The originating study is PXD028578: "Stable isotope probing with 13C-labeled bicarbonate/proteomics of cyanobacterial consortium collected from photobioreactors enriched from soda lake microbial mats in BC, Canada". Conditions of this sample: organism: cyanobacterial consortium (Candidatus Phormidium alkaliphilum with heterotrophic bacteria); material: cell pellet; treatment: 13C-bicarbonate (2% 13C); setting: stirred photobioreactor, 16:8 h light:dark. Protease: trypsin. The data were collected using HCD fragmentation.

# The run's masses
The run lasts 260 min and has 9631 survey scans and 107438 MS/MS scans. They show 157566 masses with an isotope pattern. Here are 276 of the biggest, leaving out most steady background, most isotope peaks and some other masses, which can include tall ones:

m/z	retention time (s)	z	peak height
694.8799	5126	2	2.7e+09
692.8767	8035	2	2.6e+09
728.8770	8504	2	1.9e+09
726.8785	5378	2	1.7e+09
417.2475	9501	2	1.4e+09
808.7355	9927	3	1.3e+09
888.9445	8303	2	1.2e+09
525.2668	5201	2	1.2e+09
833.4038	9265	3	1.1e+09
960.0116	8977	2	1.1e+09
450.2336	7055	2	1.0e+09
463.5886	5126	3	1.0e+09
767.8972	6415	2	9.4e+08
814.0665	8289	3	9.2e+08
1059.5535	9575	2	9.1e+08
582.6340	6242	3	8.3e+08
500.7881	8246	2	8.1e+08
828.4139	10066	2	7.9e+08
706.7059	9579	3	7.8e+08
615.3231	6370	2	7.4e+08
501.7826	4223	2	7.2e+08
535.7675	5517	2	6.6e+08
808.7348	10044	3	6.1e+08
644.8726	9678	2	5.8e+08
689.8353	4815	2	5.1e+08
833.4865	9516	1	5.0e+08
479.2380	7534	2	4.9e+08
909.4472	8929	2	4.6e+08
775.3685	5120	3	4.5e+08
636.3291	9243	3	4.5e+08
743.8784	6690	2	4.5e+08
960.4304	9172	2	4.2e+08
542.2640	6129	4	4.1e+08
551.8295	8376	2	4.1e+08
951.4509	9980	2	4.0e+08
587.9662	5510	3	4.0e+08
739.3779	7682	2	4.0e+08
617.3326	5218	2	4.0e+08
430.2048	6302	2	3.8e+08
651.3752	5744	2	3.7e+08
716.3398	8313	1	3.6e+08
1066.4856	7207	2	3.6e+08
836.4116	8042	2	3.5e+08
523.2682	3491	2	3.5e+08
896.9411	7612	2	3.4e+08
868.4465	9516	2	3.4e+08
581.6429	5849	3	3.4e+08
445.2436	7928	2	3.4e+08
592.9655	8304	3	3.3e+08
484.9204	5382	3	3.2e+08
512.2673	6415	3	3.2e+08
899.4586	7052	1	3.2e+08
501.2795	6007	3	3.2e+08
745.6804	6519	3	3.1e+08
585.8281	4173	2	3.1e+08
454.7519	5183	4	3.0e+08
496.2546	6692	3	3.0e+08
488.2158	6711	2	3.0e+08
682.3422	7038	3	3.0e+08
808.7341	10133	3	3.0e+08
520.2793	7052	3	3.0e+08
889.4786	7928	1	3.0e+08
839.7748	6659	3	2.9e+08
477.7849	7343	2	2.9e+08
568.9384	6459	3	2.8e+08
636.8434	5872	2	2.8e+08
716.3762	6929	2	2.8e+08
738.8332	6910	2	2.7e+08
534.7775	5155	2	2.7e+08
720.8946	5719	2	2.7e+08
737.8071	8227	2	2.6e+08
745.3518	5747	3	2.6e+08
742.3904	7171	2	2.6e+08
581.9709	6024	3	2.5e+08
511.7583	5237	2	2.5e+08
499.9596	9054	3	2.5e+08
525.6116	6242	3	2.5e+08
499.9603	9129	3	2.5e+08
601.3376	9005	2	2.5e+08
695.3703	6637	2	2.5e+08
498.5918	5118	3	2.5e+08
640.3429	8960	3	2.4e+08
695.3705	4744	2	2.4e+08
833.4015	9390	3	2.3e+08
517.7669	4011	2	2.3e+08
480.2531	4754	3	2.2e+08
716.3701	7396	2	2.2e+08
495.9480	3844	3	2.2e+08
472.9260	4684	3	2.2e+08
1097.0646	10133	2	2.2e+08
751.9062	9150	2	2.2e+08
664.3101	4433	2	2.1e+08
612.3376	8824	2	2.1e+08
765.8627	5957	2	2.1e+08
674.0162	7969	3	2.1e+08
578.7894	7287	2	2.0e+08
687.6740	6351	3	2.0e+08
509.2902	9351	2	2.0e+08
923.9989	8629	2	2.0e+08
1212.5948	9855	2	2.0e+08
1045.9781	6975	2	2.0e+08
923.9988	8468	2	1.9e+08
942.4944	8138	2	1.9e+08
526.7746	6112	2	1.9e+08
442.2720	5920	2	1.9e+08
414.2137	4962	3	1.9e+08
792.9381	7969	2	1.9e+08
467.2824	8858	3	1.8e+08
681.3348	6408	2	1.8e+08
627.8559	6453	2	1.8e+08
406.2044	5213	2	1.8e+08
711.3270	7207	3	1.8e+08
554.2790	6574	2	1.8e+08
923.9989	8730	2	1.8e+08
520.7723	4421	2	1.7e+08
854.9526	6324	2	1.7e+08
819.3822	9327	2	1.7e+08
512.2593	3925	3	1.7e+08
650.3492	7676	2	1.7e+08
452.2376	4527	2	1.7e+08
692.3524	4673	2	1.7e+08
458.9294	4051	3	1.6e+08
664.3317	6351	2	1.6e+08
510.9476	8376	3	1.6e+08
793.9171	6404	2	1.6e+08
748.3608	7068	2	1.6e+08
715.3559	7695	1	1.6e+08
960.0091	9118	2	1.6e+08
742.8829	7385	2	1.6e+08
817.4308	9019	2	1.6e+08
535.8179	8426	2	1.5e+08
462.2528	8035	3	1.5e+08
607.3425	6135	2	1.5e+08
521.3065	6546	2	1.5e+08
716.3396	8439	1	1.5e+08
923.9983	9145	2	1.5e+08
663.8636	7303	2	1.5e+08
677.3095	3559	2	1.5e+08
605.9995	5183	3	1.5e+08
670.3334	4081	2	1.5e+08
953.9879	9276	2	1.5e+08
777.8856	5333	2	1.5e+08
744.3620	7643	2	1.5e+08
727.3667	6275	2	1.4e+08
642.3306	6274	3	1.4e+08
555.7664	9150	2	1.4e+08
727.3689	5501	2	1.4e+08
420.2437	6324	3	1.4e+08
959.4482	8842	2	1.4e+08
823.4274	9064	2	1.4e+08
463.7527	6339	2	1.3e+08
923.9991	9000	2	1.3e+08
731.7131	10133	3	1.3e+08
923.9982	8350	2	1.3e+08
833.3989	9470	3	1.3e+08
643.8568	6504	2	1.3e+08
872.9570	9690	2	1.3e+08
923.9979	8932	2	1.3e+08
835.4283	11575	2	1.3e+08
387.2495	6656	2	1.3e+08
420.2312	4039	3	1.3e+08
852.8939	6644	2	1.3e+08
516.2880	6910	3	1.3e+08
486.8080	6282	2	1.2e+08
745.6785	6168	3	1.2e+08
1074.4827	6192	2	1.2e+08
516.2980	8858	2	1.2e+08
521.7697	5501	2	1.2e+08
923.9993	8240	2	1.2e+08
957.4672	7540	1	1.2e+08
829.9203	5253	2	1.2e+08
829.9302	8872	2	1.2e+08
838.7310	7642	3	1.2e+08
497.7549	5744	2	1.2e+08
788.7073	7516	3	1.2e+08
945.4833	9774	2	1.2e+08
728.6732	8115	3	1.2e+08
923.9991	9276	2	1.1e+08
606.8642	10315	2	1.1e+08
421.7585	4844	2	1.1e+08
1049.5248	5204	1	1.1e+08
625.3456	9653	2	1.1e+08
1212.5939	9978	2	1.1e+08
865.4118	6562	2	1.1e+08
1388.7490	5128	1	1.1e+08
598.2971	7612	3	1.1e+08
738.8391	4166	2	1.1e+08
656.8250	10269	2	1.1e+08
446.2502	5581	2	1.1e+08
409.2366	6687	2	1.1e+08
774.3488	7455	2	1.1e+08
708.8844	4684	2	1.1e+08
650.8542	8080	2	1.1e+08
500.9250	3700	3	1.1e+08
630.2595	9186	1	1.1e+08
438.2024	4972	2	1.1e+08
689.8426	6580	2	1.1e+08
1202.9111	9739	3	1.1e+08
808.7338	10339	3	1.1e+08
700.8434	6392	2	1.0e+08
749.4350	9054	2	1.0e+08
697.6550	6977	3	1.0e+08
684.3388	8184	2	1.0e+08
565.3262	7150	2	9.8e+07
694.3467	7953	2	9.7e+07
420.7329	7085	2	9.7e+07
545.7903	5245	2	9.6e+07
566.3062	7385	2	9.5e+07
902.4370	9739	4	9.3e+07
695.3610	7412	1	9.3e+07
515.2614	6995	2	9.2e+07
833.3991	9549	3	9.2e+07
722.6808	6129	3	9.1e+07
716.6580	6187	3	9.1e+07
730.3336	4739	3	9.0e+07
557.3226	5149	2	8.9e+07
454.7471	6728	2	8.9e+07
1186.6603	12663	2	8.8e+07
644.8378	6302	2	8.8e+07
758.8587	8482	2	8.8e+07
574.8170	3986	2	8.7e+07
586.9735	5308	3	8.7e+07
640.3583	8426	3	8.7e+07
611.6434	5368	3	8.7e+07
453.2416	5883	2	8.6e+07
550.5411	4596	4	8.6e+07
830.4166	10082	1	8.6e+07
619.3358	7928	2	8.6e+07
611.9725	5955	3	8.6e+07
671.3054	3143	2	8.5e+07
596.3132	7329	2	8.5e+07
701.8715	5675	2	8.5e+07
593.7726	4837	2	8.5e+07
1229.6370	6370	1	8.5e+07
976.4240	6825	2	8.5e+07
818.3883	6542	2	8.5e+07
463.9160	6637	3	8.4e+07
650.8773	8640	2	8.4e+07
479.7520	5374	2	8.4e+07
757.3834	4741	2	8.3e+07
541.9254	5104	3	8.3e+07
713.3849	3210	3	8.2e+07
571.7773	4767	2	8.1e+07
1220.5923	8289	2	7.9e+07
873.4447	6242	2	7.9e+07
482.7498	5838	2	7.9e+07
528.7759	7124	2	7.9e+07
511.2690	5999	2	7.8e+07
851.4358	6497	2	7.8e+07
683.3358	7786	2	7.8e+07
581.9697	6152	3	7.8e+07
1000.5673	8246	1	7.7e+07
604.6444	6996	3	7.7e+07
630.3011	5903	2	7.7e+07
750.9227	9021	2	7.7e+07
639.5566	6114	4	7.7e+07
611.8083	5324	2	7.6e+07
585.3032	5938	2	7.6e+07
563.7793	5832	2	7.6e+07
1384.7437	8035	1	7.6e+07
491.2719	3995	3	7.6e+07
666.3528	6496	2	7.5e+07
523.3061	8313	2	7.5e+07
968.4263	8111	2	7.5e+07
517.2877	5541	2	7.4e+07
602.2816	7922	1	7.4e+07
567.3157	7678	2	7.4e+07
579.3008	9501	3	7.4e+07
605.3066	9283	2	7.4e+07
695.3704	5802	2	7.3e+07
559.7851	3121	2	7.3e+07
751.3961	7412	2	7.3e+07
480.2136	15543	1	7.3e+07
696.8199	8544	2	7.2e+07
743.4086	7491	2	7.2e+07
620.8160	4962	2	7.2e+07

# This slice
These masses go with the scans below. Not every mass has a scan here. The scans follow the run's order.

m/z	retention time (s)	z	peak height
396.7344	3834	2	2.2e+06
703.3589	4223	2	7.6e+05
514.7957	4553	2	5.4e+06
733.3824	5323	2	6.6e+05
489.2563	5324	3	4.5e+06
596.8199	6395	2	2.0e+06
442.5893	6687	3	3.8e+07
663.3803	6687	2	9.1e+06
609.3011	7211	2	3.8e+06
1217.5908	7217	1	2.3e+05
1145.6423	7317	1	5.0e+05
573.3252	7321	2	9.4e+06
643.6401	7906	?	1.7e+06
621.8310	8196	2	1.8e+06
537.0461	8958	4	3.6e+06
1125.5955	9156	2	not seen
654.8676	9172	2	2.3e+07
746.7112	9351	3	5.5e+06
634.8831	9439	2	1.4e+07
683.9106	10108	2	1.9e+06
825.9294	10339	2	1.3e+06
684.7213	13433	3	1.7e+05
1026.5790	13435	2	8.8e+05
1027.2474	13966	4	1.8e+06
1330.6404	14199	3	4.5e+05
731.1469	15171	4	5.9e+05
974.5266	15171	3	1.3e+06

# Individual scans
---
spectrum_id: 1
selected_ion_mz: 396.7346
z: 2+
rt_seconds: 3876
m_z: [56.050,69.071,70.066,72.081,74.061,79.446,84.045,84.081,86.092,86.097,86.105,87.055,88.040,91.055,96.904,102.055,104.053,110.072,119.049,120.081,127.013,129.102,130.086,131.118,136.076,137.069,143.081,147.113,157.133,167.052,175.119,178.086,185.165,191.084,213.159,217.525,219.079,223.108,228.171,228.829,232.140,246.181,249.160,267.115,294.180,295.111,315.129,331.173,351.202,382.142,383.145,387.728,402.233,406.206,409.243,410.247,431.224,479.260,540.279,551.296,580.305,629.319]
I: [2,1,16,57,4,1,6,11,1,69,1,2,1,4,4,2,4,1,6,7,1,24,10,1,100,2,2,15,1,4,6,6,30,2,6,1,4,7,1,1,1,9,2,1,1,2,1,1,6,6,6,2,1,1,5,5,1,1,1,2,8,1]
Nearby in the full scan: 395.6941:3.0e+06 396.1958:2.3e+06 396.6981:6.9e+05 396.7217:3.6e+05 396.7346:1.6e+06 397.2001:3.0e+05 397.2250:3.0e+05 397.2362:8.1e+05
Sequences that fit:
- VLTQGFK [98%]
Fragment annotation:
72.081 → imm V
74.061 → imm T
84.045 → imm Q-NH3
84.081 → imm K-NH3
86.097 → imm L/I
120.081 → imm F
129.102 → y1-H2O
130.086 → y1-NH3
147.113 → y1
185.165 → a2
213.159 → b2
294.180 → y2
351.202 → y3
387.728 → prec-H2O(2+)
479.260 → y4
580.305 → y5

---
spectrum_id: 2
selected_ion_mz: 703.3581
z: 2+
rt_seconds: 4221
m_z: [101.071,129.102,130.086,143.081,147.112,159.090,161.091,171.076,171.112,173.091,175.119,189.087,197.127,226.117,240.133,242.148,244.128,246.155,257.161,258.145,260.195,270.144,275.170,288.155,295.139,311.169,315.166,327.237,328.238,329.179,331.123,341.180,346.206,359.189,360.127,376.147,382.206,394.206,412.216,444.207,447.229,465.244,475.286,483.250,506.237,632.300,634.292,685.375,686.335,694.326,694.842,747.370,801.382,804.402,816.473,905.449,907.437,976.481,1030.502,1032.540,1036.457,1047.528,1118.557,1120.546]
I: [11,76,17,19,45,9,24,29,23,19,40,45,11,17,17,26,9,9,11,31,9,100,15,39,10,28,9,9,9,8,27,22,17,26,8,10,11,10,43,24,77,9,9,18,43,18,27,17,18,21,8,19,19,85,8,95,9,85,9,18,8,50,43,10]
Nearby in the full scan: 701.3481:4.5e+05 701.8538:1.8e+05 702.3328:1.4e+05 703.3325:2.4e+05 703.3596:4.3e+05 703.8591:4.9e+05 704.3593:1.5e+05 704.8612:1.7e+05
Sequences that fit:
- TSVAAATGLQC(cam)AQK [99%]
Fragment annotation:
101.071 → imm Q
129.102 → y1-H2O
130.086 → y1-NH3
143.081 → int. AA
147.112 → y1
161.091 → a2
171.076 → b2-H2O
171.112 → int. VA
173.091 → int. AT
189.087 → b2
226.117 → int. AAT-H2O
242.148 → int. LQ
244.128 → int. AAT
257.161 → y2-H2O
258.145 → y2-NH3
270.144 → b3-H2O
275.170 → y2
288.155 → b3
315.166 → int. AAAT
329.179 → y3-NH3
341.180 → b4-H2O
346.206 → y3
359.189 → b4
412.216 → b5-H2O
483.250 → b6-H2O
506.237 → y4
634.292 → y5
694.842 → prec-NH3(2+)
747.370 → y6
804.402 → y7
905.449 → y8
976.481 → y9
1030.502 → y10-NH3
1047.528 → y10
1118.557 → y11

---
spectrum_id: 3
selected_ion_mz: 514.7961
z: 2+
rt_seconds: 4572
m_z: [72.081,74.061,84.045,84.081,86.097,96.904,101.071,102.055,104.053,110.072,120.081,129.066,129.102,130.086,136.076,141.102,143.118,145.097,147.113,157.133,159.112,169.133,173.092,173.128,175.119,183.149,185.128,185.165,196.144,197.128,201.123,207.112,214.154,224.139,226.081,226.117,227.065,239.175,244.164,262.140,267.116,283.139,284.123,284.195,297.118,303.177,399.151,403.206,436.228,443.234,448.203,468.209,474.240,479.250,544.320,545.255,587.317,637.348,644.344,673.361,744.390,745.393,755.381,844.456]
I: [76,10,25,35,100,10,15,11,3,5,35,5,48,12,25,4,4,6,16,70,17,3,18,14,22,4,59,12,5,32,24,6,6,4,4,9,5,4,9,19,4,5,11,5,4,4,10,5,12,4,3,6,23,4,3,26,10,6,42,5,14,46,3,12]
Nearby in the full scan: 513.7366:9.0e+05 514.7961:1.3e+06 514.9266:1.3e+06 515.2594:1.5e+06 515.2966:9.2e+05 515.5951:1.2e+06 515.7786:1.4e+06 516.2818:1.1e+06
Sequences that fit:
- ALVTGIANNR [99%]
Fragment annotation:
72.081 → imm V
74.061 → imm T
86.097 → imm L/I
157.133 → a2
173.128 → int. VT-CO
175.119 → y1
185.128 → b2
201.123 → int. VT
284.195 → b3
403.206 → y3
474.240 → y4
587.317 → y5
644.344 → y6
745.393 → y7
844.456 → y8

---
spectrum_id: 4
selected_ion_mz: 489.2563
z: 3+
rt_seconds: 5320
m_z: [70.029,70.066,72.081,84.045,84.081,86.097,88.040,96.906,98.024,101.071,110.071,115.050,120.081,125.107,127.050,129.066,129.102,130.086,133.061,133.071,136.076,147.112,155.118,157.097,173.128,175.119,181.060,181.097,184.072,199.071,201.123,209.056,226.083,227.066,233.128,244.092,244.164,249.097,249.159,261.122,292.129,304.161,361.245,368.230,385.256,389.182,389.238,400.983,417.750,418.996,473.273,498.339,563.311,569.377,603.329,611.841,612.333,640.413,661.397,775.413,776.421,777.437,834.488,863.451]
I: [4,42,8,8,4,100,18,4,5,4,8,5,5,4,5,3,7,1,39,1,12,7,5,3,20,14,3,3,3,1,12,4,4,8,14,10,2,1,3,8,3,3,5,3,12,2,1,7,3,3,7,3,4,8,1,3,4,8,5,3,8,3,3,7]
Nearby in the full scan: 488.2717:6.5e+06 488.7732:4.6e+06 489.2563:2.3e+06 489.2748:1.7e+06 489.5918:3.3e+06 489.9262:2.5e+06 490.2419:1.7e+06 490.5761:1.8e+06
Sequences that fit:
- DQPYQGHAALPLR [99%]
Fragment annotation:
70.066 → imm P
84.045 → imm Q-NH3
86.097 → imm L/I
88.040 → a1
101.071 → imm Q
110.071 → imm H
136.076 → imm Y
175.119 → y1
226.083 → b2-H2O
227.066 → b2-NH3
233.128 → int. PY-CO
244.092 → b2
261.122 → int. PY
292.129 → int. YQ
368.230 → y3-NH3
385.256 → y3
389.182 → int. QPY
389.238 → y7(2+)
417.750 → y8(2+)
498.339 → y4
563.311 → y10(2+)
569.377 → y5
603.329 → y11-NH3(2+)
611.841 → y11(2+)
640.413 → y6
834.488 → y8

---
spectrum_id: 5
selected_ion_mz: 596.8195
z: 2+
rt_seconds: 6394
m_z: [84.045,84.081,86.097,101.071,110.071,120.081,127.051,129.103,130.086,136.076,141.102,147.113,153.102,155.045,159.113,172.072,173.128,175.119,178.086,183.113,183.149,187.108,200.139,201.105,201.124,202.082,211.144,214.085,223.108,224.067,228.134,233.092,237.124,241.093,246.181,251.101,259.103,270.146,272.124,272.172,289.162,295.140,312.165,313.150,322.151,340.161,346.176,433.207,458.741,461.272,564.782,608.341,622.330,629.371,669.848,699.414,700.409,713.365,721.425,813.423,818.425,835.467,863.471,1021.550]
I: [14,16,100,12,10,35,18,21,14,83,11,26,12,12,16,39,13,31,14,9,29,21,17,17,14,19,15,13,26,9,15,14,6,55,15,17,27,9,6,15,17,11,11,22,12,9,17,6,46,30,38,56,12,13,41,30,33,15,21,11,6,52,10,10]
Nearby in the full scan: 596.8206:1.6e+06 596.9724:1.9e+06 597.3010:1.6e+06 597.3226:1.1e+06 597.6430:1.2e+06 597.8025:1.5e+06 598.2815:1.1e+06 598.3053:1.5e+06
Sequences that fit:
- GNSVNIFSQVK [99%]
Fragment annotation:
84.045 → imm Q-NH3
84.081 → imm K-NH3
86.097 → imm L/I
101.071 → imm Q
120.081 → imm F
129.103 → y1-H2O
130.086 → y1-NH3
147.113 → y1
155.045 → b2-NH3
172.072 → b2
241.093 → b3-H2O
246.181 → y2
259.103 → b3
340.161 → b4-H2O
461.272 → y4
608.341 → y5
721.425 → y6
835.467 → y7
Probably mixed in: SNEYANLLGGR [z=2] - y1 175.119, b2 202.082, y3 289.162, y6 629.371, y7 700.409, y8 863.471

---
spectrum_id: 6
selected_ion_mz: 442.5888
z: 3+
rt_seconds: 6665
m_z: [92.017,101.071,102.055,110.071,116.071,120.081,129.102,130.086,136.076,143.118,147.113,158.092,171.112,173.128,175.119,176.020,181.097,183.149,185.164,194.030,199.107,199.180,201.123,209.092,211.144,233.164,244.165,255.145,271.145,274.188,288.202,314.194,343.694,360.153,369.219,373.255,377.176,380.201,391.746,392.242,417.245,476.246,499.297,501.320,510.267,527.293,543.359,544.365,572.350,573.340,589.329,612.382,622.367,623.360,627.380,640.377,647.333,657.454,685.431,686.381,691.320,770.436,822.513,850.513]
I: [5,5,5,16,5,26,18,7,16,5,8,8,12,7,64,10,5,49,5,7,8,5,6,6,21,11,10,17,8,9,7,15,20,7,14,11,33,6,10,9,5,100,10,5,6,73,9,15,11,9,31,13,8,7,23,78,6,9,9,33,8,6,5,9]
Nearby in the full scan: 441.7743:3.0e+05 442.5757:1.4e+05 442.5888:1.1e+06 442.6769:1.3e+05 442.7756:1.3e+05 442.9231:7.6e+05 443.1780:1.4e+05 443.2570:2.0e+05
Sequences that fit:
- QRLELPIVSDR [99%]
Fragment annotation:
101.071 → a1
102.055 → imm E
158.092 → y1-NH3
175.119 → y1
183.149 → int. LP-CO
211.144 → int. LP
255.145 → b4-H2O(2+)
343.694 → y6(2+)
360.153 → y3-NH3
369.219 → b6(2+)
377.176 → y3
417.245 → b7-NH3(2+)
476.246 → y4
499.297 → a4
510.267 → b4-NH3
527.293 → b4
589.329 → y5
612.382 → a5
622.367 → b5-H2O
640.377 → b5
686.381 → y6
822.513 → a7
850.513 → b7

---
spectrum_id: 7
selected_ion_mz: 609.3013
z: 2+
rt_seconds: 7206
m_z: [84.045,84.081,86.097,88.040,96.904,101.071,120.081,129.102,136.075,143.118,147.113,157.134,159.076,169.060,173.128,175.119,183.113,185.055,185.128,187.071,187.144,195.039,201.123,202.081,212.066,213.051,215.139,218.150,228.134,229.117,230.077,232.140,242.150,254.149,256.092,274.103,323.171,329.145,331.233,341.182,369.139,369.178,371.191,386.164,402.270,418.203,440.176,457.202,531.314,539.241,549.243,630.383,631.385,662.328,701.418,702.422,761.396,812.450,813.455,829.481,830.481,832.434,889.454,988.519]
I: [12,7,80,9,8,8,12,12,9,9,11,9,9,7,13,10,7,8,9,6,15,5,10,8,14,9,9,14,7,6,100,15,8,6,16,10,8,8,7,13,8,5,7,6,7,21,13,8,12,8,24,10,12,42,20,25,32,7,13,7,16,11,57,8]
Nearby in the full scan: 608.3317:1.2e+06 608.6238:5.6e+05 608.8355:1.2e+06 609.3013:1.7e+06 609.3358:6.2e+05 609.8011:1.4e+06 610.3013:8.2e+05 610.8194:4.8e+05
Sequences that fit:
- DNVGAVLMGEGR [99%]
Fragment annotation:
84.045 → imm E-H2O
86.097 → imm L/I
88.040 → a1
159.076 → int. GE-CO
169.060 → int. GE-H2O
175.119 → y1
187.071 → int. GE
202.081 → a2
212.066 → b2-H2O
213.051 → b2-NH3
228.134 → int. VGA
230.077 → b2
232.140 → y2
329.145 → b3
369.139 → b4-NH3
386.164 → b4
418.203 → y4
440.176 → b5-NH3
457.202 → b5
539.241 → b6-NH3
549.243 → y5
662.328 → y6
761.396 → y7
832.434 → y8
889.454 → y9
988.519 → y10

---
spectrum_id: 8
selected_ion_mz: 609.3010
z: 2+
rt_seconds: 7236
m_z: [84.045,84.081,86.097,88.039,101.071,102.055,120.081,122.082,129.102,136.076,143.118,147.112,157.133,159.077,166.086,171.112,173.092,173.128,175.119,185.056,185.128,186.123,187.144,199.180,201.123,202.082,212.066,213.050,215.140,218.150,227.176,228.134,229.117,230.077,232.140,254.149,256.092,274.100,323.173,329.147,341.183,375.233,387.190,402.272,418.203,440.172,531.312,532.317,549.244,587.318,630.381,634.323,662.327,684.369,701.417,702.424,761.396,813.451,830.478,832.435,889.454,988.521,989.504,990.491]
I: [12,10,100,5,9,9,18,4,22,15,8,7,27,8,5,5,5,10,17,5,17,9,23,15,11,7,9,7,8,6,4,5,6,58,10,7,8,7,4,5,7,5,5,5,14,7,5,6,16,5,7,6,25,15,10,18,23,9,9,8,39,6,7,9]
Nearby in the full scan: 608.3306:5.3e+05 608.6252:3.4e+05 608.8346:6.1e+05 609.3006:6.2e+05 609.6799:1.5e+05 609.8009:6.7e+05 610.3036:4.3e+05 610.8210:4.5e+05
The same precursor as scan 7. Shared peaks include that scan's y2, y4, y5, y6, y7, y8, y9 and y10.
Sequences that fit:
- DNVGAVLMGEGR [99%]
Fragment annotation:
84.045 → imm E-H2O
86.097 → imm L/I
88.039 → a1
102.055 → imm E
143.118 → int. AV-CO
171.112 → int. AV
175.119 → y1
202.082 → a2
212.066 → b2-H2O
213.050 → b2-NH3
228.134 → int. VGA
230.077 → b2
232.140 → y2
329.147 → b3
418.203 → y4
549.244 → y5
662.327 → y6
761.396 → y7
832.435 → y8
889.454 → y9
988.521 → y10

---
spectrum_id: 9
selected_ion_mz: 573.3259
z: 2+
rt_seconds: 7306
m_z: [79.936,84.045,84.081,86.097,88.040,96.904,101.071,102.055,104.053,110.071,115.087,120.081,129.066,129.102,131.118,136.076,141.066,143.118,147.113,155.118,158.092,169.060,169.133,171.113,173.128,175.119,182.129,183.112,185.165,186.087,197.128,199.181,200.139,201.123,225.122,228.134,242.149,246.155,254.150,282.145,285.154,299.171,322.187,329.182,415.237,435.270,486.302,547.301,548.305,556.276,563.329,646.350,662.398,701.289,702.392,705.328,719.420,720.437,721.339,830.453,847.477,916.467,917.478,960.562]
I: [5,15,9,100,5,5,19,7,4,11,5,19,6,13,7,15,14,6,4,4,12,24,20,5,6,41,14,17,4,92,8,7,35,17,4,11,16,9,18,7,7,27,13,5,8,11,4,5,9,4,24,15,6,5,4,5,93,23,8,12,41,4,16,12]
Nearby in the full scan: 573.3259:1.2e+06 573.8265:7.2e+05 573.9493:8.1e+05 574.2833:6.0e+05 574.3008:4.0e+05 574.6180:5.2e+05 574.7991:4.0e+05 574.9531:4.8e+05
Sequences that fit:
- ANLQGVQLFR [99%]
Fragment annotation:
84.045 → imm Q-NH3
86.097 → imm L/I
101.071 → imm Q
120.081 → imm F
158.092 → a2
169.060 → b2-NH3
175.119 → y1
186.087 → b2
200.139 → int. NL-CO
228.134 → int. NL
242.149 → int. LQ
282.145 → b3-NH3
285.154 → int. QGV
299.171 → b3
322.187 → y2
435.270 → y3
563.329 → y4
662.398 → y5
702.392 → y6-NH3
719.420 → y6
830.453 → y7-NH3
847.477 → y7
960.562 → y8

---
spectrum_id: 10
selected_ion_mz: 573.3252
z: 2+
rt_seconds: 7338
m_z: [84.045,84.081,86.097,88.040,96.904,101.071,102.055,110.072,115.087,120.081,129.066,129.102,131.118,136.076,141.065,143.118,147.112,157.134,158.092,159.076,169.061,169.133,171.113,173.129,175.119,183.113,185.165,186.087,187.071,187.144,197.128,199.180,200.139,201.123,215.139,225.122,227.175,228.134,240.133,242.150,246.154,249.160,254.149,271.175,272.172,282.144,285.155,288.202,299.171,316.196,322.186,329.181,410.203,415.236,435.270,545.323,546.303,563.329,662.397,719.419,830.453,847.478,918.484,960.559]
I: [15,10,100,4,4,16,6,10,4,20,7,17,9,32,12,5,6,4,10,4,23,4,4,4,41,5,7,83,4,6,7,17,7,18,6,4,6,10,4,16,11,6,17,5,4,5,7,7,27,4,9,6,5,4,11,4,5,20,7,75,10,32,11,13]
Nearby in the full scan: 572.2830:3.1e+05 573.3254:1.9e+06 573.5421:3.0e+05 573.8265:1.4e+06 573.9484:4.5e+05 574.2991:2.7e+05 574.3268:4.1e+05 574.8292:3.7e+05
Same precursor as scan 9. Recurring here: scan 9's y1, y2, y3, y4, y5, y6, y7 and y8.
Sequences that fit:
- ANLQGVQLFR [99%]
Fragment annotation:
84.045 → imm Q-NH3
86.097 → imm L/I
101.071 → imm Q
120.081 → imm F
158.092 → a2
169.061 → b2-NH3
175.119 → y1
186.087 → b2
200.139 → int. NL-CO
228.134 → int. NL
242.150 → int. LQ
271.175 → a3
282.144 → b3-NH3
285.155 → int. QGV
299.171 → b3
322.186 → y2
410.203 → b4-NH3
435.270 → y3
545.323 → y4-H2O
546.303 → y4-NH3
563.329 → y4
662.397 → y5
719.419 → y6
830.453 → y7-NH3
847.478 → y7
960.559 → y8

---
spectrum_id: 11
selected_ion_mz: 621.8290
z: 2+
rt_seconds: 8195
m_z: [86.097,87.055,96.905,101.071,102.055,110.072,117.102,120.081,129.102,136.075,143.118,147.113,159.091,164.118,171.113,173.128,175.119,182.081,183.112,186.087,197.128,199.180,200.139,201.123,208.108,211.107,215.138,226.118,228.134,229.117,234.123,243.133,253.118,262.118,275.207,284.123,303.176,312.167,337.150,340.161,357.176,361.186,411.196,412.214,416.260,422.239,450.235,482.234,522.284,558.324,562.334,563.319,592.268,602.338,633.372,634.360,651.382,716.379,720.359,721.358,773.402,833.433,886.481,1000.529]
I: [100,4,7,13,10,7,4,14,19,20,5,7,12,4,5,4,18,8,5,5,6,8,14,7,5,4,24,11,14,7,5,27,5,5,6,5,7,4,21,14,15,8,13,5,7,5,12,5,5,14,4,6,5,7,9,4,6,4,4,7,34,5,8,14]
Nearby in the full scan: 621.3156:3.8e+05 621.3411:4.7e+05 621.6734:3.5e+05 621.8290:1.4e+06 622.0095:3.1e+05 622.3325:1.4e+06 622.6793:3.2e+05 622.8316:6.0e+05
Sequences that fit:
- LENLGNWLQR [90%]
Fragment annotation:
86.097 → imm L/I
87.055 → imm N
101.071 → imm Q
102.055 → imm E
143.118 → int. LG-CO
159.091 → imm W
171.113 → int. LG
175.119 → y1
200.139 → int. NL-CO
215.138 → a2
228.134 → int. NL
243.133 → b2
303.176 → y2
357.176 → b3
416.260 → y3
602.338 → y4
716.379 → y5
773.402 → y6
886.481 → y7
1000.529 → y8

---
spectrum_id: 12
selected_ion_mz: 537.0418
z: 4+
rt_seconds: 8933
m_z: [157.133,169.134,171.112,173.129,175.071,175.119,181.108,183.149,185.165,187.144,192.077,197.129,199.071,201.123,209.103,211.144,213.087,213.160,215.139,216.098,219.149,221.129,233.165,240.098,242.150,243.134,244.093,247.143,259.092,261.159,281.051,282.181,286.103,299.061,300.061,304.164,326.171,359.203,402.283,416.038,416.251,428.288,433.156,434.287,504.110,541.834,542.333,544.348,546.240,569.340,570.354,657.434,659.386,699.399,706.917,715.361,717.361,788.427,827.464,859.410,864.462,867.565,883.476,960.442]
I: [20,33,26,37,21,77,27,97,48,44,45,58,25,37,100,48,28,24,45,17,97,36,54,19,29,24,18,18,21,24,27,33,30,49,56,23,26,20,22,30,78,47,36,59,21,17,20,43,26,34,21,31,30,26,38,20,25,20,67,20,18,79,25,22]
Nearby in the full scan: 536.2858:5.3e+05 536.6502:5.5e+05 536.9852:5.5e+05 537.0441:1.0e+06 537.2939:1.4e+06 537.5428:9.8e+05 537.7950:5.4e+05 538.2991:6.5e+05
Sequences that fit:
- AHPLALLHFDELEDAAVKR [90%]
Fragment annotation:
175.119 → y1
181.108 → a2
209.103 → b2
402.283 → y3
659.386 → y6
715.361 → y12(2+)
788.427 → y7

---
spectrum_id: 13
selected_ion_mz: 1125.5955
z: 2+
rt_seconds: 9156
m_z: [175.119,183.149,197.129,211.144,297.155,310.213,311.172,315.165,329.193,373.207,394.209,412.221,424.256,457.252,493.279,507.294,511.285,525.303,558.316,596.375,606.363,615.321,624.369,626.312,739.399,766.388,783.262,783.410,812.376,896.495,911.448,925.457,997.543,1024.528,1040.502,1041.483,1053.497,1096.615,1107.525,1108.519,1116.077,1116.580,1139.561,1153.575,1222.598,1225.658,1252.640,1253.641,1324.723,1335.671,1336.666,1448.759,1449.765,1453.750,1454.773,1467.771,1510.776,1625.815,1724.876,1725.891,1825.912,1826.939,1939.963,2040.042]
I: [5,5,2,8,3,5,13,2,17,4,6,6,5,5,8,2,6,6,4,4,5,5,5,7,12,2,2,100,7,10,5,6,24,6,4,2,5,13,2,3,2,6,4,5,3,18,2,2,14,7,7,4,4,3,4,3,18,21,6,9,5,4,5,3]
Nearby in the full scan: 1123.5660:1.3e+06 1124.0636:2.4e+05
Sequences that fit:
- IPVNTVDGEVEVTIPAGTQPGR via the M+1 peak [99%]
Fragment annotation:
175.119 → y1
183.149 → a2
197.129 → int. PV
211.144 → b2
297.155 → int. VNT-H2O
310.213 → b3
311.172 → int. PVN
315.165 → int. VNT
329.193 → y3
412.221 → int. PVNT
424.256 → b4
457.252 → y4
507.294 → b5-H2O
511.285 → int. PVNTV
525.303 → b5
596.375 → a6
606.363 → b6-H2O
615.321 → y6
624.369 → b6
626.312 → int. PVNTVD
739.399 → b7
766.388 → y8-NH3
783.410 → y8
896.495 → y9
925.457 → b9
997.543 → y10
1024.528 → b10
1096.615 → y11
1116.077 → prec-H2O(2+)
1116.580 → prec-NH3(2+)
1153.575 → b11
1225.658 → y12
1252.640 → b12
1253.641 → b12 iso1
1324.723 → y13
1335.671 → b13-H2O
1336.666 → b13-NH3
1448.759 → b14-H2O
1449.765 → b14-H2O iso1
1453.750 → y14
1510.776 → y15
1625.815 → y16
1724.876 → y17
1725.891 → y17 iso1
1825.912 → y18
1939.963 → y19

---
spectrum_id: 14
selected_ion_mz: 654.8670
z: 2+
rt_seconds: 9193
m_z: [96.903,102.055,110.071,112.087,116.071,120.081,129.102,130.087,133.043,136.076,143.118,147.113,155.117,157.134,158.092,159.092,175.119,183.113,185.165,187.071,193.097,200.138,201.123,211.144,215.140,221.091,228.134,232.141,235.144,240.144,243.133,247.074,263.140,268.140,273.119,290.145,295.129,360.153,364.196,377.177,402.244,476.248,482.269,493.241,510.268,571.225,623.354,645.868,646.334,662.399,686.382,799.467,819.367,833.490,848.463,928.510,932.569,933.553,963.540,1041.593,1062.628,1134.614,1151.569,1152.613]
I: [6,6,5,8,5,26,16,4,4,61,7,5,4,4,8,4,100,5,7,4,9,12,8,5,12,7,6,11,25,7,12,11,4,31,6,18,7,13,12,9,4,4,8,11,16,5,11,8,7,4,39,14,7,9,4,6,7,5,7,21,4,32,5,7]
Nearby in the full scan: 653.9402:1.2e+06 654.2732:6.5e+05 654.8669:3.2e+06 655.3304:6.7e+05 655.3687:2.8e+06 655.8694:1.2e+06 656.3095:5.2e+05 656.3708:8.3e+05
Against scan 6, this peptide measures about 17.03 Da lighter. Recurring here: that scan's y1, y3, y4 and y6. Moved by the same mass: that scan's b4 to 510.268, b5 to 623.354, b7 to 833.490.
Sequences that fit:
- (pyro)-QRLELPIVSDR [99%]
Fragment annotation:
102.055 → imm E
112.087 → imm R-NH3
158.092 → y1-NH3
175.119 → y1
211.144 → int. LP
215.140 → int. LE-CO
240.144 → a2
243.133 → int. LE
268.140 → b2
273.119 → y2-NH3
290.145 → y2
360.153 → y3-NH3
364.196 → b3-NH3
377.177 → y3
476.248 → y4
482.269 → a4
493.241 → b4-NH3
510.268 → b4
623.354 → b5
645.868 → prec-H2O(2+)
686.382 → y6
799.467 → y7
833.490 → b7
928.510 → y8
1041.593 → y9
1134.614 → b10

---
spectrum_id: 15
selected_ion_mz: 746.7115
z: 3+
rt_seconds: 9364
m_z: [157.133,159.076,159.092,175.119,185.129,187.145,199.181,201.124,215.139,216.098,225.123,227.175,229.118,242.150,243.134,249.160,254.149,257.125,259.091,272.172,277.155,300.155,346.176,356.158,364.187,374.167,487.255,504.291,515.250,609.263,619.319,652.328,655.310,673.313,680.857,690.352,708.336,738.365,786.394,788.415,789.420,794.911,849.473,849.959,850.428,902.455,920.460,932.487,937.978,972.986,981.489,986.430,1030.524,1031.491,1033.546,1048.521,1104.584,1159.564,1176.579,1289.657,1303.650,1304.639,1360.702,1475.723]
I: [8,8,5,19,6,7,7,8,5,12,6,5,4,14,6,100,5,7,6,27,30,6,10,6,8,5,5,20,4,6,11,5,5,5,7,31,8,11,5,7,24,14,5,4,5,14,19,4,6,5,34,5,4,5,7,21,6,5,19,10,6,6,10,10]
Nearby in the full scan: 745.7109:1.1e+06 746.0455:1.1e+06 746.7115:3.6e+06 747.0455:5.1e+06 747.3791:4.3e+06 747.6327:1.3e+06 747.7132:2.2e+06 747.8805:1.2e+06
Sequences that fit:
- YLSASQLDALQQMVADSNKR [99%]
Fragment annotation:
157.133 → int. AL-CO
159.076 → int. SA
175.119 → y1
185.129 → int. AL
201.124 → int. LS
216.098 → int. SQ
229.118 → int. LD
242.150 → int. QL
249.160 → a2
257.125 → int. QQ
277.155 → b2
300.155 → int. LDA
346.176 → b3-H2O
364.187 → b3
374.167 → int. SASQ
504.291 → y4
619.319 → y5
680.857 → y12(2+)
690.352 → y6
738.365 → y13(2+)
786.394 → y14-NH3(2+)
789.420 → y7
794.911 → y14(2+)
850.428 → y15-NH3(2+)
902.455 → y16(2+)
920.460 → y8
937.978 → y17(2+)
972.986 → y18-NH3(2+)
981.489 → y18(2+)
1031.491 → y9-NH3
1048.521 → y9
1159.564 → y10-NH3
1176.579 → y10
1289.657 → y11
1360.702 → y12
1475.723 → y13

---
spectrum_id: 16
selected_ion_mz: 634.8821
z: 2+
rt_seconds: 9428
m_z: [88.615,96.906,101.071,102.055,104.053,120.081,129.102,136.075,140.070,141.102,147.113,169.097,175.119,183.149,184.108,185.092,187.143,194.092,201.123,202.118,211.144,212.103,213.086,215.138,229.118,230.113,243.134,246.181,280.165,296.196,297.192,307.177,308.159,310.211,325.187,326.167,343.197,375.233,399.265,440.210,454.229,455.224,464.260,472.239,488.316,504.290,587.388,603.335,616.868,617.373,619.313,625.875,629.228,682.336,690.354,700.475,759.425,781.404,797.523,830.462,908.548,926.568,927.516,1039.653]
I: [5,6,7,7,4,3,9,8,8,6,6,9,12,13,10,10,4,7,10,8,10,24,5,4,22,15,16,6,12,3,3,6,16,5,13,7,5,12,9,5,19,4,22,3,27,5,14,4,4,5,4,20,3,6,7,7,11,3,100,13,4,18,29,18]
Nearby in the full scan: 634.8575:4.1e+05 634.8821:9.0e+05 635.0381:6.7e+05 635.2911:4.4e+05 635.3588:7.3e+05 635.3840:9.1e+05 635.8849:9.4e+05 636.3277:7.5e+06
Sequences that fit:
- QTLEPLVISLR [99%]
Fragment annotation:
101.071 → a1
102.055 → imm E
175.119 → y1
183.149 → int. PL-CO
187.143 → int. TL-CO
201.123 → int. IS
202.118 → a2
211.144 → int. PL
212.103 → b2-H2O
213.086 → b2-NH3
215.138 → int. TL
230.113 → b2
243.134 → int. LE
310.211 → int. PLV
325.187 → b3-H2O
326.167 → b3-NH3
343.197 → b3
375.233 → y3
399.265 → y7(2+)
454.229 → b4-H2O
472.239 → b4
488.316 → y4
587.388 → y5
625.875 → prec-H2O(2+)
700.475 → y6
797.523 → y7
908.548 → y8-H2O
926.568 → y8
1039.653 → y9
Probably mixed in: LDLPAGVDIEVK [z=2] - y1 147.113, b2 229.118, y2 246.181, y5 603.335, y7 759.425, b8 781.404, y8 830.462, y9 927.516

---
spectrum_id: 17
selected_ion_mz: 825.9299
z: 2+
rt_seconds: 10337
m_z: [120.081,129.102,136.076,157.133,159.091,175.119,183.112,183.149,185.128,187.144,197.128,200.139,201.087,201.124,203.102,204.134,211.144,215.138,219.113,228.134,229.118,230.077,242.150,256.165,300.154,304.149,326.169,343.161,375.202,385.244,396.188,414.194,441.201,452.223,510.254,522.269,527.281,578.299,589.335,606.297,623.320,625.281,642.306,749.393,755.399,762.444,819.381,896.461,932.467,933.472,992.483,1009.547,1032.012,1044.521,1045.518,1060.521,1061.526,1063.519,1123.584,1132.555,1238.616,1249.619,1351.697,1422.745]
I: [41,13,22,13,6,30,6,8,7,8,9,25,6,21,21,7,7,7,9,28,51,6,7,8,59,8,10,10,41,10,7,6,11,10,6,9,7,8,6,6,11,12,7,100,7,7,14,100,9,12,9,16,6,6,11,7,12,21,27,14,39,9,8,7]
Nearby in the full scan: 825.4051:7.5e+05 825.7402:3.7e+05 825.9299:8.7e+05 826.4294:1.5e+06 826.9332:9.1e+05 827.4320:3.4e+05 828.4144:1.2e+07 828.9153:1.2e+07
Sequences that fit:
- VEAIDNIFPSINYR [99%]
Fragment annotation:
120.081 → imm F
136.076 → imm Y
157.133 → int. AI-CO
175.119 → y1
185.128 → int. AI
200.139 → int. NI-CO
201.087 → int. EA
201.124 → a2
228.134 → int. NI
229.118 → b2
230.077 → int. DN
300.154 → b3
343.161 → int. IDN
375.202 → int. NIF
452.223 → y3
510.254 → b5-H2O
625.281 → b6-NH3
642.306 → b6
749.393 → y6
755.399 → b7
896.461 → y7
1009.547 → y8
1123.584 → y9
1238.616 → y10
1351.697 → y11
1422.745 → y12

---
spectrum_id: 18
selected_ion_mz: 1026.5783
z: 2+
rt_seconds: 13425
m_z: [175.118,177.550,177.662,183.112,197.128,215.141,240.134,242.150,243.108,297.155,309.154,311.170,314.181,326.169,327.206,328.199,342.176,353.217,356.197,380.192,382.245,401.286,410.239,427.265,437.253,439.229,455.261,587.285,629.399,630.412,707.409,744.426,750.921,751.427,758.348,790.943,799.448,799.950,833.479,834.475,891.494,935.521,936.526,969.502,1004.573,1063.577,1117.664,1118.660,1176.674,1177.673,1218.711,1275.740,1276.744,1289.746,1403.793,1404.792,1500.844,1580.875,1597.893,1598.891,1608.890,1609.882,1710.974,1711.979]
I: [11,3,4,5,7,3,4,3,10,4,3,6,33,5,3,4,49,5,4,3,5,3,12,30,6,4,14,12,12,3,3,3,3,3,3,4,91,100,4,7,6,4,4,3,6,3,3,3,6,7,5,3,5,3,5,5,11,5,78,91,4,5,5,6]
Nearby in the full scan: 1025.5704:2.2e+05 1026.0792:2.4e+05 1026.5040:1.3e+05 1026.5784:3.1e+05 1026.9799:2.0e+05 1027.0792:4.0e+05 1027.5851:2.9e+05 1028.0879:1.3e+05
Sequences that fit:
- GAGGVIPPNATLIFDVELLR [99%]
Fragment annotation:
175.118 → y1
197.128 → int. TL-H2O
215.141 → int. TL
243.108 → b4
309.154 → int. PPN
314.181 → a5
342.176 → b5
380.192 → int. PPNA
401.286 → y3
427.265 → a6
437.253 → b6-H2O
455.261 → b6
629.399 → y5
744.426 → y6
750.921 → y13(2+)
751.427 → y13(2+) iso1
790.943 → y14-NH3(2+)
799.448 → y14(2+)
799.950 → y14(2+) iso1
891.494 → y7
1004.573 → y8
1117.664 → y9
1118.660 → y9 iso1
1218.711 → y10
1289.746 → y11
1403.793 → y12
1404.792 → y12 iso1
1500.844 → y13
1580.875 → y14-NH3
1597.893 → y14
1598.891 → y14 iso1
1710.974 → y15
1711.979 → y15 iso1

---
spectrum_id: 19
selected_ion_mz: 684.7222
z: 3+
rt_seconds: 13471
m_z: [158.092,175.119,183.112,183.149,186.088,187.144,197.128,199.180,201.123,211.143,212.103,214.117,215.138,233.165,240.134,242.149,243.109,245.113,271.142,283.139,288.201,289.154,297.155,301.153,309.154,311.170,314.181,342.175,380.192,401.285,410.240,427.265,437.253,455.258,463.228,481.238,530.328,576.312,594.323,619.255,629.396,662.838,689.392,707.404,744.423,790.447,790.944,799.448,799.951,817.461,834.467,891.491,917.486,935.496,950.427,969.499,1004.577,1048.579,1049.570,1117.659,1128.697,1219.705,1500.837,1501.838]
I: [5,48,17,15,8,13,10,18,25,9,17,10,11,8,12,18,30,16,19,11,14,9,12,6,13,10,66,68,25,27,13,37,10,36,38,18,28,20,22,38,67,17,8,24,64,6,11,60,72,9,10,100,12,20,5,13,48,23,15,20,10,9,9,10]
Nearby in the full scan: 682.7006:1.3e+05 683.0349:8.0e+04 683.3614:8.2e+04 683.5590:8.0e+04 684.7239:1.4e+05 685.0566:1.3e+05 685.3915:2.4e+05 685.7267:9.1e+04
The same neutral mass as scan 18, in a different charge state. Recurring here: scan 18's y3, y5, y6, y7, y8, y9, y13 and y14(2+).
Sequences that fit:
- GAGGVIPPNATLIFDVELLR [99%]
Fragment annotation:
158.092 → a3
175.119 → y1
183.149 → int. IP-CO
186.088 → b3
187.144 → int. TL-CO
197.128 → int. TL-H2O
211.143 → int. IP
212.103 → int. PN
214.117 → int. GGV
215.138 → int. TL
243.109 → b4
283.139 → int. PNA
288.201 → y2
309.154 → int. PPN
314.181 → a5
342.175 → b5
380.192 → int. PPNA
401.285 → y3
427.265 → a6
437.253 → b6-H2O
455.258 → b6
481.238 → int. PPNAT
530.328 → y4
594.323 → int. PPNATL
629.396 → y5
744.423 → y6
790.447 → y14-H2O(2+)
799.448 → y14(2+)
799.951 → y14(2+) iso1
891.491 → y7
917.486 → b11-H2O
935.496 → b11
1004.577 → y8
1048.579 → b12
1117.659 → y9
1500.837 → y13
1501.838 → y13 iso1

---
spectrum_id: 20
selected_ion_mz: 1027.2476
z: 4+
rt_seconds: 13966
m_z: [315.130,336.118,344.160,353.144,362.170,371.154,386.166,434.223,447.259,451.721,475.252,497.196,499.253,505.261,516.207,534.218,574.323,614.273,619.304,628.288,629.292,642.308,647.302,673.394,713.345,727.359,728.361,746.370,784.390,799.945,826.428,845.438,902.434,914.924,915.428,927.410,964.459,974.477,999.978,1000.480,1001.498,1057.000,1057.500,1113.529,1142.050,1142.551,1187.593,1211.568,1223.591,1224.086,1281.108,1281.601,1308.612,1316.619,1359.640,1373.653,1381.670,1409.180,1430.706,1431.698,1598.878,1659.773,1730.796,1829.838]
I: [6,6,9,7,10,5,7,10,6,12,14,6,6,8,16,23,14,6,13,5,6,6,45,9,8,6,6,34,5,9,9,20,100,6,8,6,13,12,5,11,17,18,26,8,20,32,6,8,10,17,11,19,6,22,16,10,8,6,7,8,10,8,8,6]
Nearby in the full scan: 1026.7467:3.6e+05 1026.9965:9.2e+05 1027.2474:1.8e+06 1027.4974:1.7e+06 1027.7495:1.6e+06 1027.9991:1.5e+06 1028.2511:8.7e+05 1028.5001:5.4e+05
Sequences that fit:
- GDPTYIVVEGEQAIADYGLNAVC(cam)THLGC(cam)VVPWNASAEK via the M+2 peak [98%]
Fragment annotation:
315.130 → int. GEQ
336.118 → int. DYG
344.160 → int. PTY-H2O
353.144 → b4-H2O
362.170 → int. PTY
371.154 → b4
386.166 → int. GEQA
434.223 → y4
451.721 → y8(2+)
475.252 → int. PTYI
505.261 → y5
516.207 → b5-H2O
534.218 → b5
574.323 → int. PTYIV
619.304 → y6
629.292 → b6-H2O
647.302 → b6
673.394 → int. PTYIVV
728.361 → b7-H2O
746.370 → b7
784.390 → y14(2+)
845.438 → b8
902.434 → y8
914.924 → y16(2+)
915.428 → y16(2+) iso1
964.459 → y17(2+)
974.477 → b9
999.978 → y18(2+)
1000.480 → y18(2+) iso1
1001.498 → y9
1057.000 → y19(2+)
1057.500 → y19(2+) iso1
1142.050 → y21(2+)
1142.551 → y21(2+) iso1
1223.591 → y22(2+)
1224.086 → y22(2+) iso1
1316.619 → y24(2+)
1359.640 → b13
1430.706 → y13
1431.698 → y13 iso1

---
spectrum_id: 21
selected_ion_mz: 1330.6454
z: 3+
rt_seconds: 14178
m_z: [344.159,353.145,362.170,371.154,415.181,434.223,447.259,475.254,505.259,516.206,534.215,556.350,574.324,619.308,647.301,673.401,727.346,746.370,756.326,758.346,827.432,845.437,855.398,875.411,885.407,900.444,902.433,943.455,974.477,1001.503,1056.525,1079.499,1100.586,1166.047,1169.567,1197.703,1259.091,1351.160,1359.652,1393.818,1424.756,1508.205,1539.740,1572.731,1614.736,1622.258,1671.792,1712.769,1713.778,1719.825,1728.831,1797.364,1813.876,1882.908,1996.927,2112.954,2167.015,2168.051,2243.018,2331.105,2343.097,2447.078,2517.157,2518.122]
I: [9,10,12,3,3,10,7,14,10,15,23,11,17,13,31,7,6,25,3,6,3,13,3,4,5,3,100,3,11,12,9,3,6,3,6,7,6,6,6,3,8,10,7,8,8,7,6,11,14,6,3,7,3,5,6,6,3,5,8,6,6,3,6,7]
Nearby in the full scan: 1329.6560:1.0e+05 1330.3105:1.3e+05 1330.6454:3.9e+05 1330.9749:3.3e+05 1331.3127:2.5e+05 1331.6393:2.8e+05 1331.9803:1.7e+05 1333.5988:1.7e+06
Sequences that fit:
- GDPTYIVVEGEQAIADYGLNAVCTHLGCVVPWNASAEK [90%]
Fragment annotation:
344.159 → int. PTY-H2O
353.145 → b4-H2O
362.170 → int. PTY
371.154 → b4
415.181 → int. VEGE
434.223 → y4
475.254 → int. PTYI
505.259 → y5
516.206 → b5-H2O
534.215 → b5
574.324 → int. PTYIV
619.308 → y6
647.301 → b6
746.370 → b7
827.432 → b8-H2O
845.437 → b8
885.407 → y8-NH3
902.433 → y8
974.477 → b9
1001.503 → y9
1056.525 → y20(2+)
1359.652 → b13
1719.825 → y33-H2O(2+)
1728.831 → y33(2+)
1813.876 → y17

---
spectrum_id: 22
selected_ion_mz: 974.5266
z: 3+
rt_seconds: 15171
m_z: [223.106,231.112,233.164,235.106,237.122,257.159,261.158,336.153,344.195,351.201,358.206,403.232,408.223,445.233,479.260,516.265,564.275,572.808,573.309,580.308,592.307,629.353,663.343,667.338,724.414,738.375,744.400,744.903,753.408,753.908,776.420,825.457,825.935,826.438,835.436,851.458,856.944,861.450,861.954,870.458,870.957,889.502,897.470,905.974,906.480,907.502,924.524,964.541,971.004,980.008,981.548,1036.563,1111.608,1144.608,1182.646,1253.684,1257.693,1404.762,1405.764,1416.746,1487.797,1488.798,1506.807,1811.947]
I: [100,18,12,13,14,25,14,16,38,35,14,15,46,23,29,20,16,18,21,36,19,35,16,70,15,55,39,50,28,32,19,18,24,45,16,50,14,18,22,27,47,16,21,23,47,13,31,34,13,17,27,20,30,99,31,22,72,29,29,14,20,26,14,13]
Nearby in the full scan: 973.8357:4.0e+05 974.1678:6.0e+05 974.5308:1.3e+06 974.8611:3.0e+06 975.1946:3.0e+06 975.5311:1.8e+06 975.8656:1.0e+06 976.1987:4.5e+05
Sequences that fit:
- VVGLAHFTVGYIFTYAAFLIASTAGKFG [99%]
Fragment annotation:
223.106 → y2
233.164 → int. IF-CO
235.106 → int. YA
257.159 → int. AGK
261.158 → int. IF
336.153 → int. TYA
351.201 → y3
358.206 → int. TAGK
403.232 → int. AAFL
408.223 → y4
479.260 → y5
572.808 → b11(2+)
573.309 → b11(2+) iso1
580.308 → y6
629.353 → b12(2+)
667.338 → y7
724.414 → b7
738.375 → y8
744.400 → b14-H2O(2+)
744.903 → b14-H2O(2+) iso1
753.408 → b14(2+)
753.908 → b14(2+) iso1
825.457 → b8
825.935 → b15-H2O(2+)
826.438 → b15-H2O(2+) iso1
851.458 → y9
861.450 → b16-H2O(2+)
861.954 → b16-H2O(2+) iso1
870.458 → b16(2+)
870.957 → b16(2+) iso1
905.974 → b17(2+)
906.480 → b17(2+) iso1
924.524 → b9
964.541 → y10
971.004 → y18(2+)
981.548 → b10
1111.608 → y11
1144.608 → b11
1182.646 → y12
1253.684 → y13
1257.693 → b12
1404.762 → b13
1405.764 → b13 iso1
1416.746 → y14
1487.797 → b14-H2O
1488.798 → b14-H2O iso1

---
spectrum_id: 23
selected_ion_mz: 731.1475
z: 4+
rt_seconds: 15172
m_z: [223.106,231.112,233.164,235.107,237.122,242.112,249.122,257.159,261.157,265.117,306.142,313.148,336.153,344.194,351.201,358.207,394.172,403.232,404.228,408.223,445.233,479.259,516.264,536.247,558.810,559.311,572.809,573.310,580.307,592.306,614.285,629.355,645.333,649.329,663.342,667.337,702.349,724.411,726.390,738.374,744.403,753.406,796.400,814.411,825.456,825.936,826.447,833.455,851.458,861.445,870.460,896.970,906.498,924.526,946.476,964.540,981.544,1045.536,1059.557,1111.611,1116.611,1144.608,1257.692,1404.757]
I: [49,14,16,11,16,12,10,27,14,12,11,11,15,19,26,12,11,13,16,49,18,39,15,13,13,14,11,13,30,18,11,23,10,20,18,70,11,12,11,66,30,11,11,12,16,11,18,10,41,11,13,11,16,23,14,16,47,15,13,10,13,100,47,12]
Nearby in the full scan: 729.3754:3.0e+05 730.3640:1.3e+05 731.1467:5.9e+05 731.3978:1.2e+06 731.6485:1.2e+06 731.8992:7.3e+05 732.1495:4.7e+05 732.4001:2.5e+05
Same neutral mass as scan 22, at another charge and at about the same time. The peaks in common include scan 22's y4, y5, y6, y7, y8, y9, y10 and y11.
Sequences that fit:
- VVGLAHFTVGYIFTYAAFLIASTAGKFG [99%]
Fragment annotation:
223.106 → y2
231.112 → int. FT-H2O
233.164 → int. IF-CO
235.107 → int. YA
237.122 → int. TY-CO
249.122 → int. FT
257.159 → int. AGK
261.157 → int. IF
265.117 → int. TY
306.142 → int. YAA
336.153 → int. TYA
351.201 → y3
358.207 → int. TAGK
403.232 → int. AAFL
404.228 → b8-H2O(2+)
408.223 → y4
479.259 → y5
572.809 → b11(2+)
573.310 → b11(2+) iso1
580.307 → y6
629.355 → b12(2+)
649.329 → y7-H2O
667.337 → y7
724.411 → b7
738.374 → y8
744.403 → b14-H2O(2+)
753.406 → b14(2+)
825.456 → b8
825.936 → b15-H2O(2+)
833.455 → y9-H2O
851.458 → y9
861.445 → b16-H2O(2+)
870.460 → b16(2+)
896.970 → b17-H2O(2+)
924.526 → b9
964.540 → y10
981.544 → b10
1111.611 → y11
1116.611 → a11
1144.608 → b11
1257.692 → b12
1404.757 → b13

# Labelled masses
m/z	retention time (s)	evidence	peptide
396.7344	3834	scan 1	VLTQGFK
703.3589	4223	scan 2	TSVAAATGLQC(cam)AQK
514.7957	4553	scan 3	ALVTGIANNR
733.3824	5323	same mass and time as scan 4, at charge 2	DQPYQGHAALPLR
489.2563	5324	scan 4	DQPYQGHAALPLR
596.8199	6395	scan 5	GNSVNIFSQVK
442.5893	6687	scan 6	QRLELPIVSDR
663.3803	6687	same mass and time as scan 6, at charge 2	QRLELPIVSDR
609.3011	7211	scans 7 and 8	DNVGAVLMGEGR
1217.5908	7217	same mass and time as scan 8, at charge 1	DNVGAVLMGEGR
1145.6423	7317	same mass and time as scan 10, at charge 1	ANLQGVQLFR
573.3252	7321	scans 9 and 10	ANLQGVQLFR
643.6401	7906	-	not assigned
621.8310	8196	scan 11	LENLGNWLQR
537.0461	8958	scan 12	AHPLALLHFDELEDAAVKR
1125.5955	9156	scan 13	IPVNTVDGEVEVTIPAGTQPGR via the M+1 peak
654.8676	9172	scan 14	(pyro)-QRLELPIVSDR
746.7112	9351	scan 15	YLSASQLDALQQMVADSNKR
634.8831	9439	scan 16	QTLEPLVISLR
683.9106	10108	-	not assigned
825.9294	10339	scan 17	VEAIDNIFPSINYR
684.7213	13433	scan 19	GAGGVIPPNATLIFDVELLR
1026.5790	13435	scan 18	GAGGVIPPNATLIFDVELLR
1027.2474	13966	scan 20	GDPTYIVVEGEQAIADYGLNAVC(cam)THLGC(cam)VVPWNASAEK via the M+2 peak
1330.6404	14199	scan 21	GDPTYIVVEGEQAIADYGLNAVCTHLGCVVPWNASAEK
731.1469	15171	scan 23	VVGLAHFTVGYIFTYAAFLIASTAGKFG
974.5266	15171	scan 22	VVGLAHFTVGYIFTYAAFLIASTAGKFG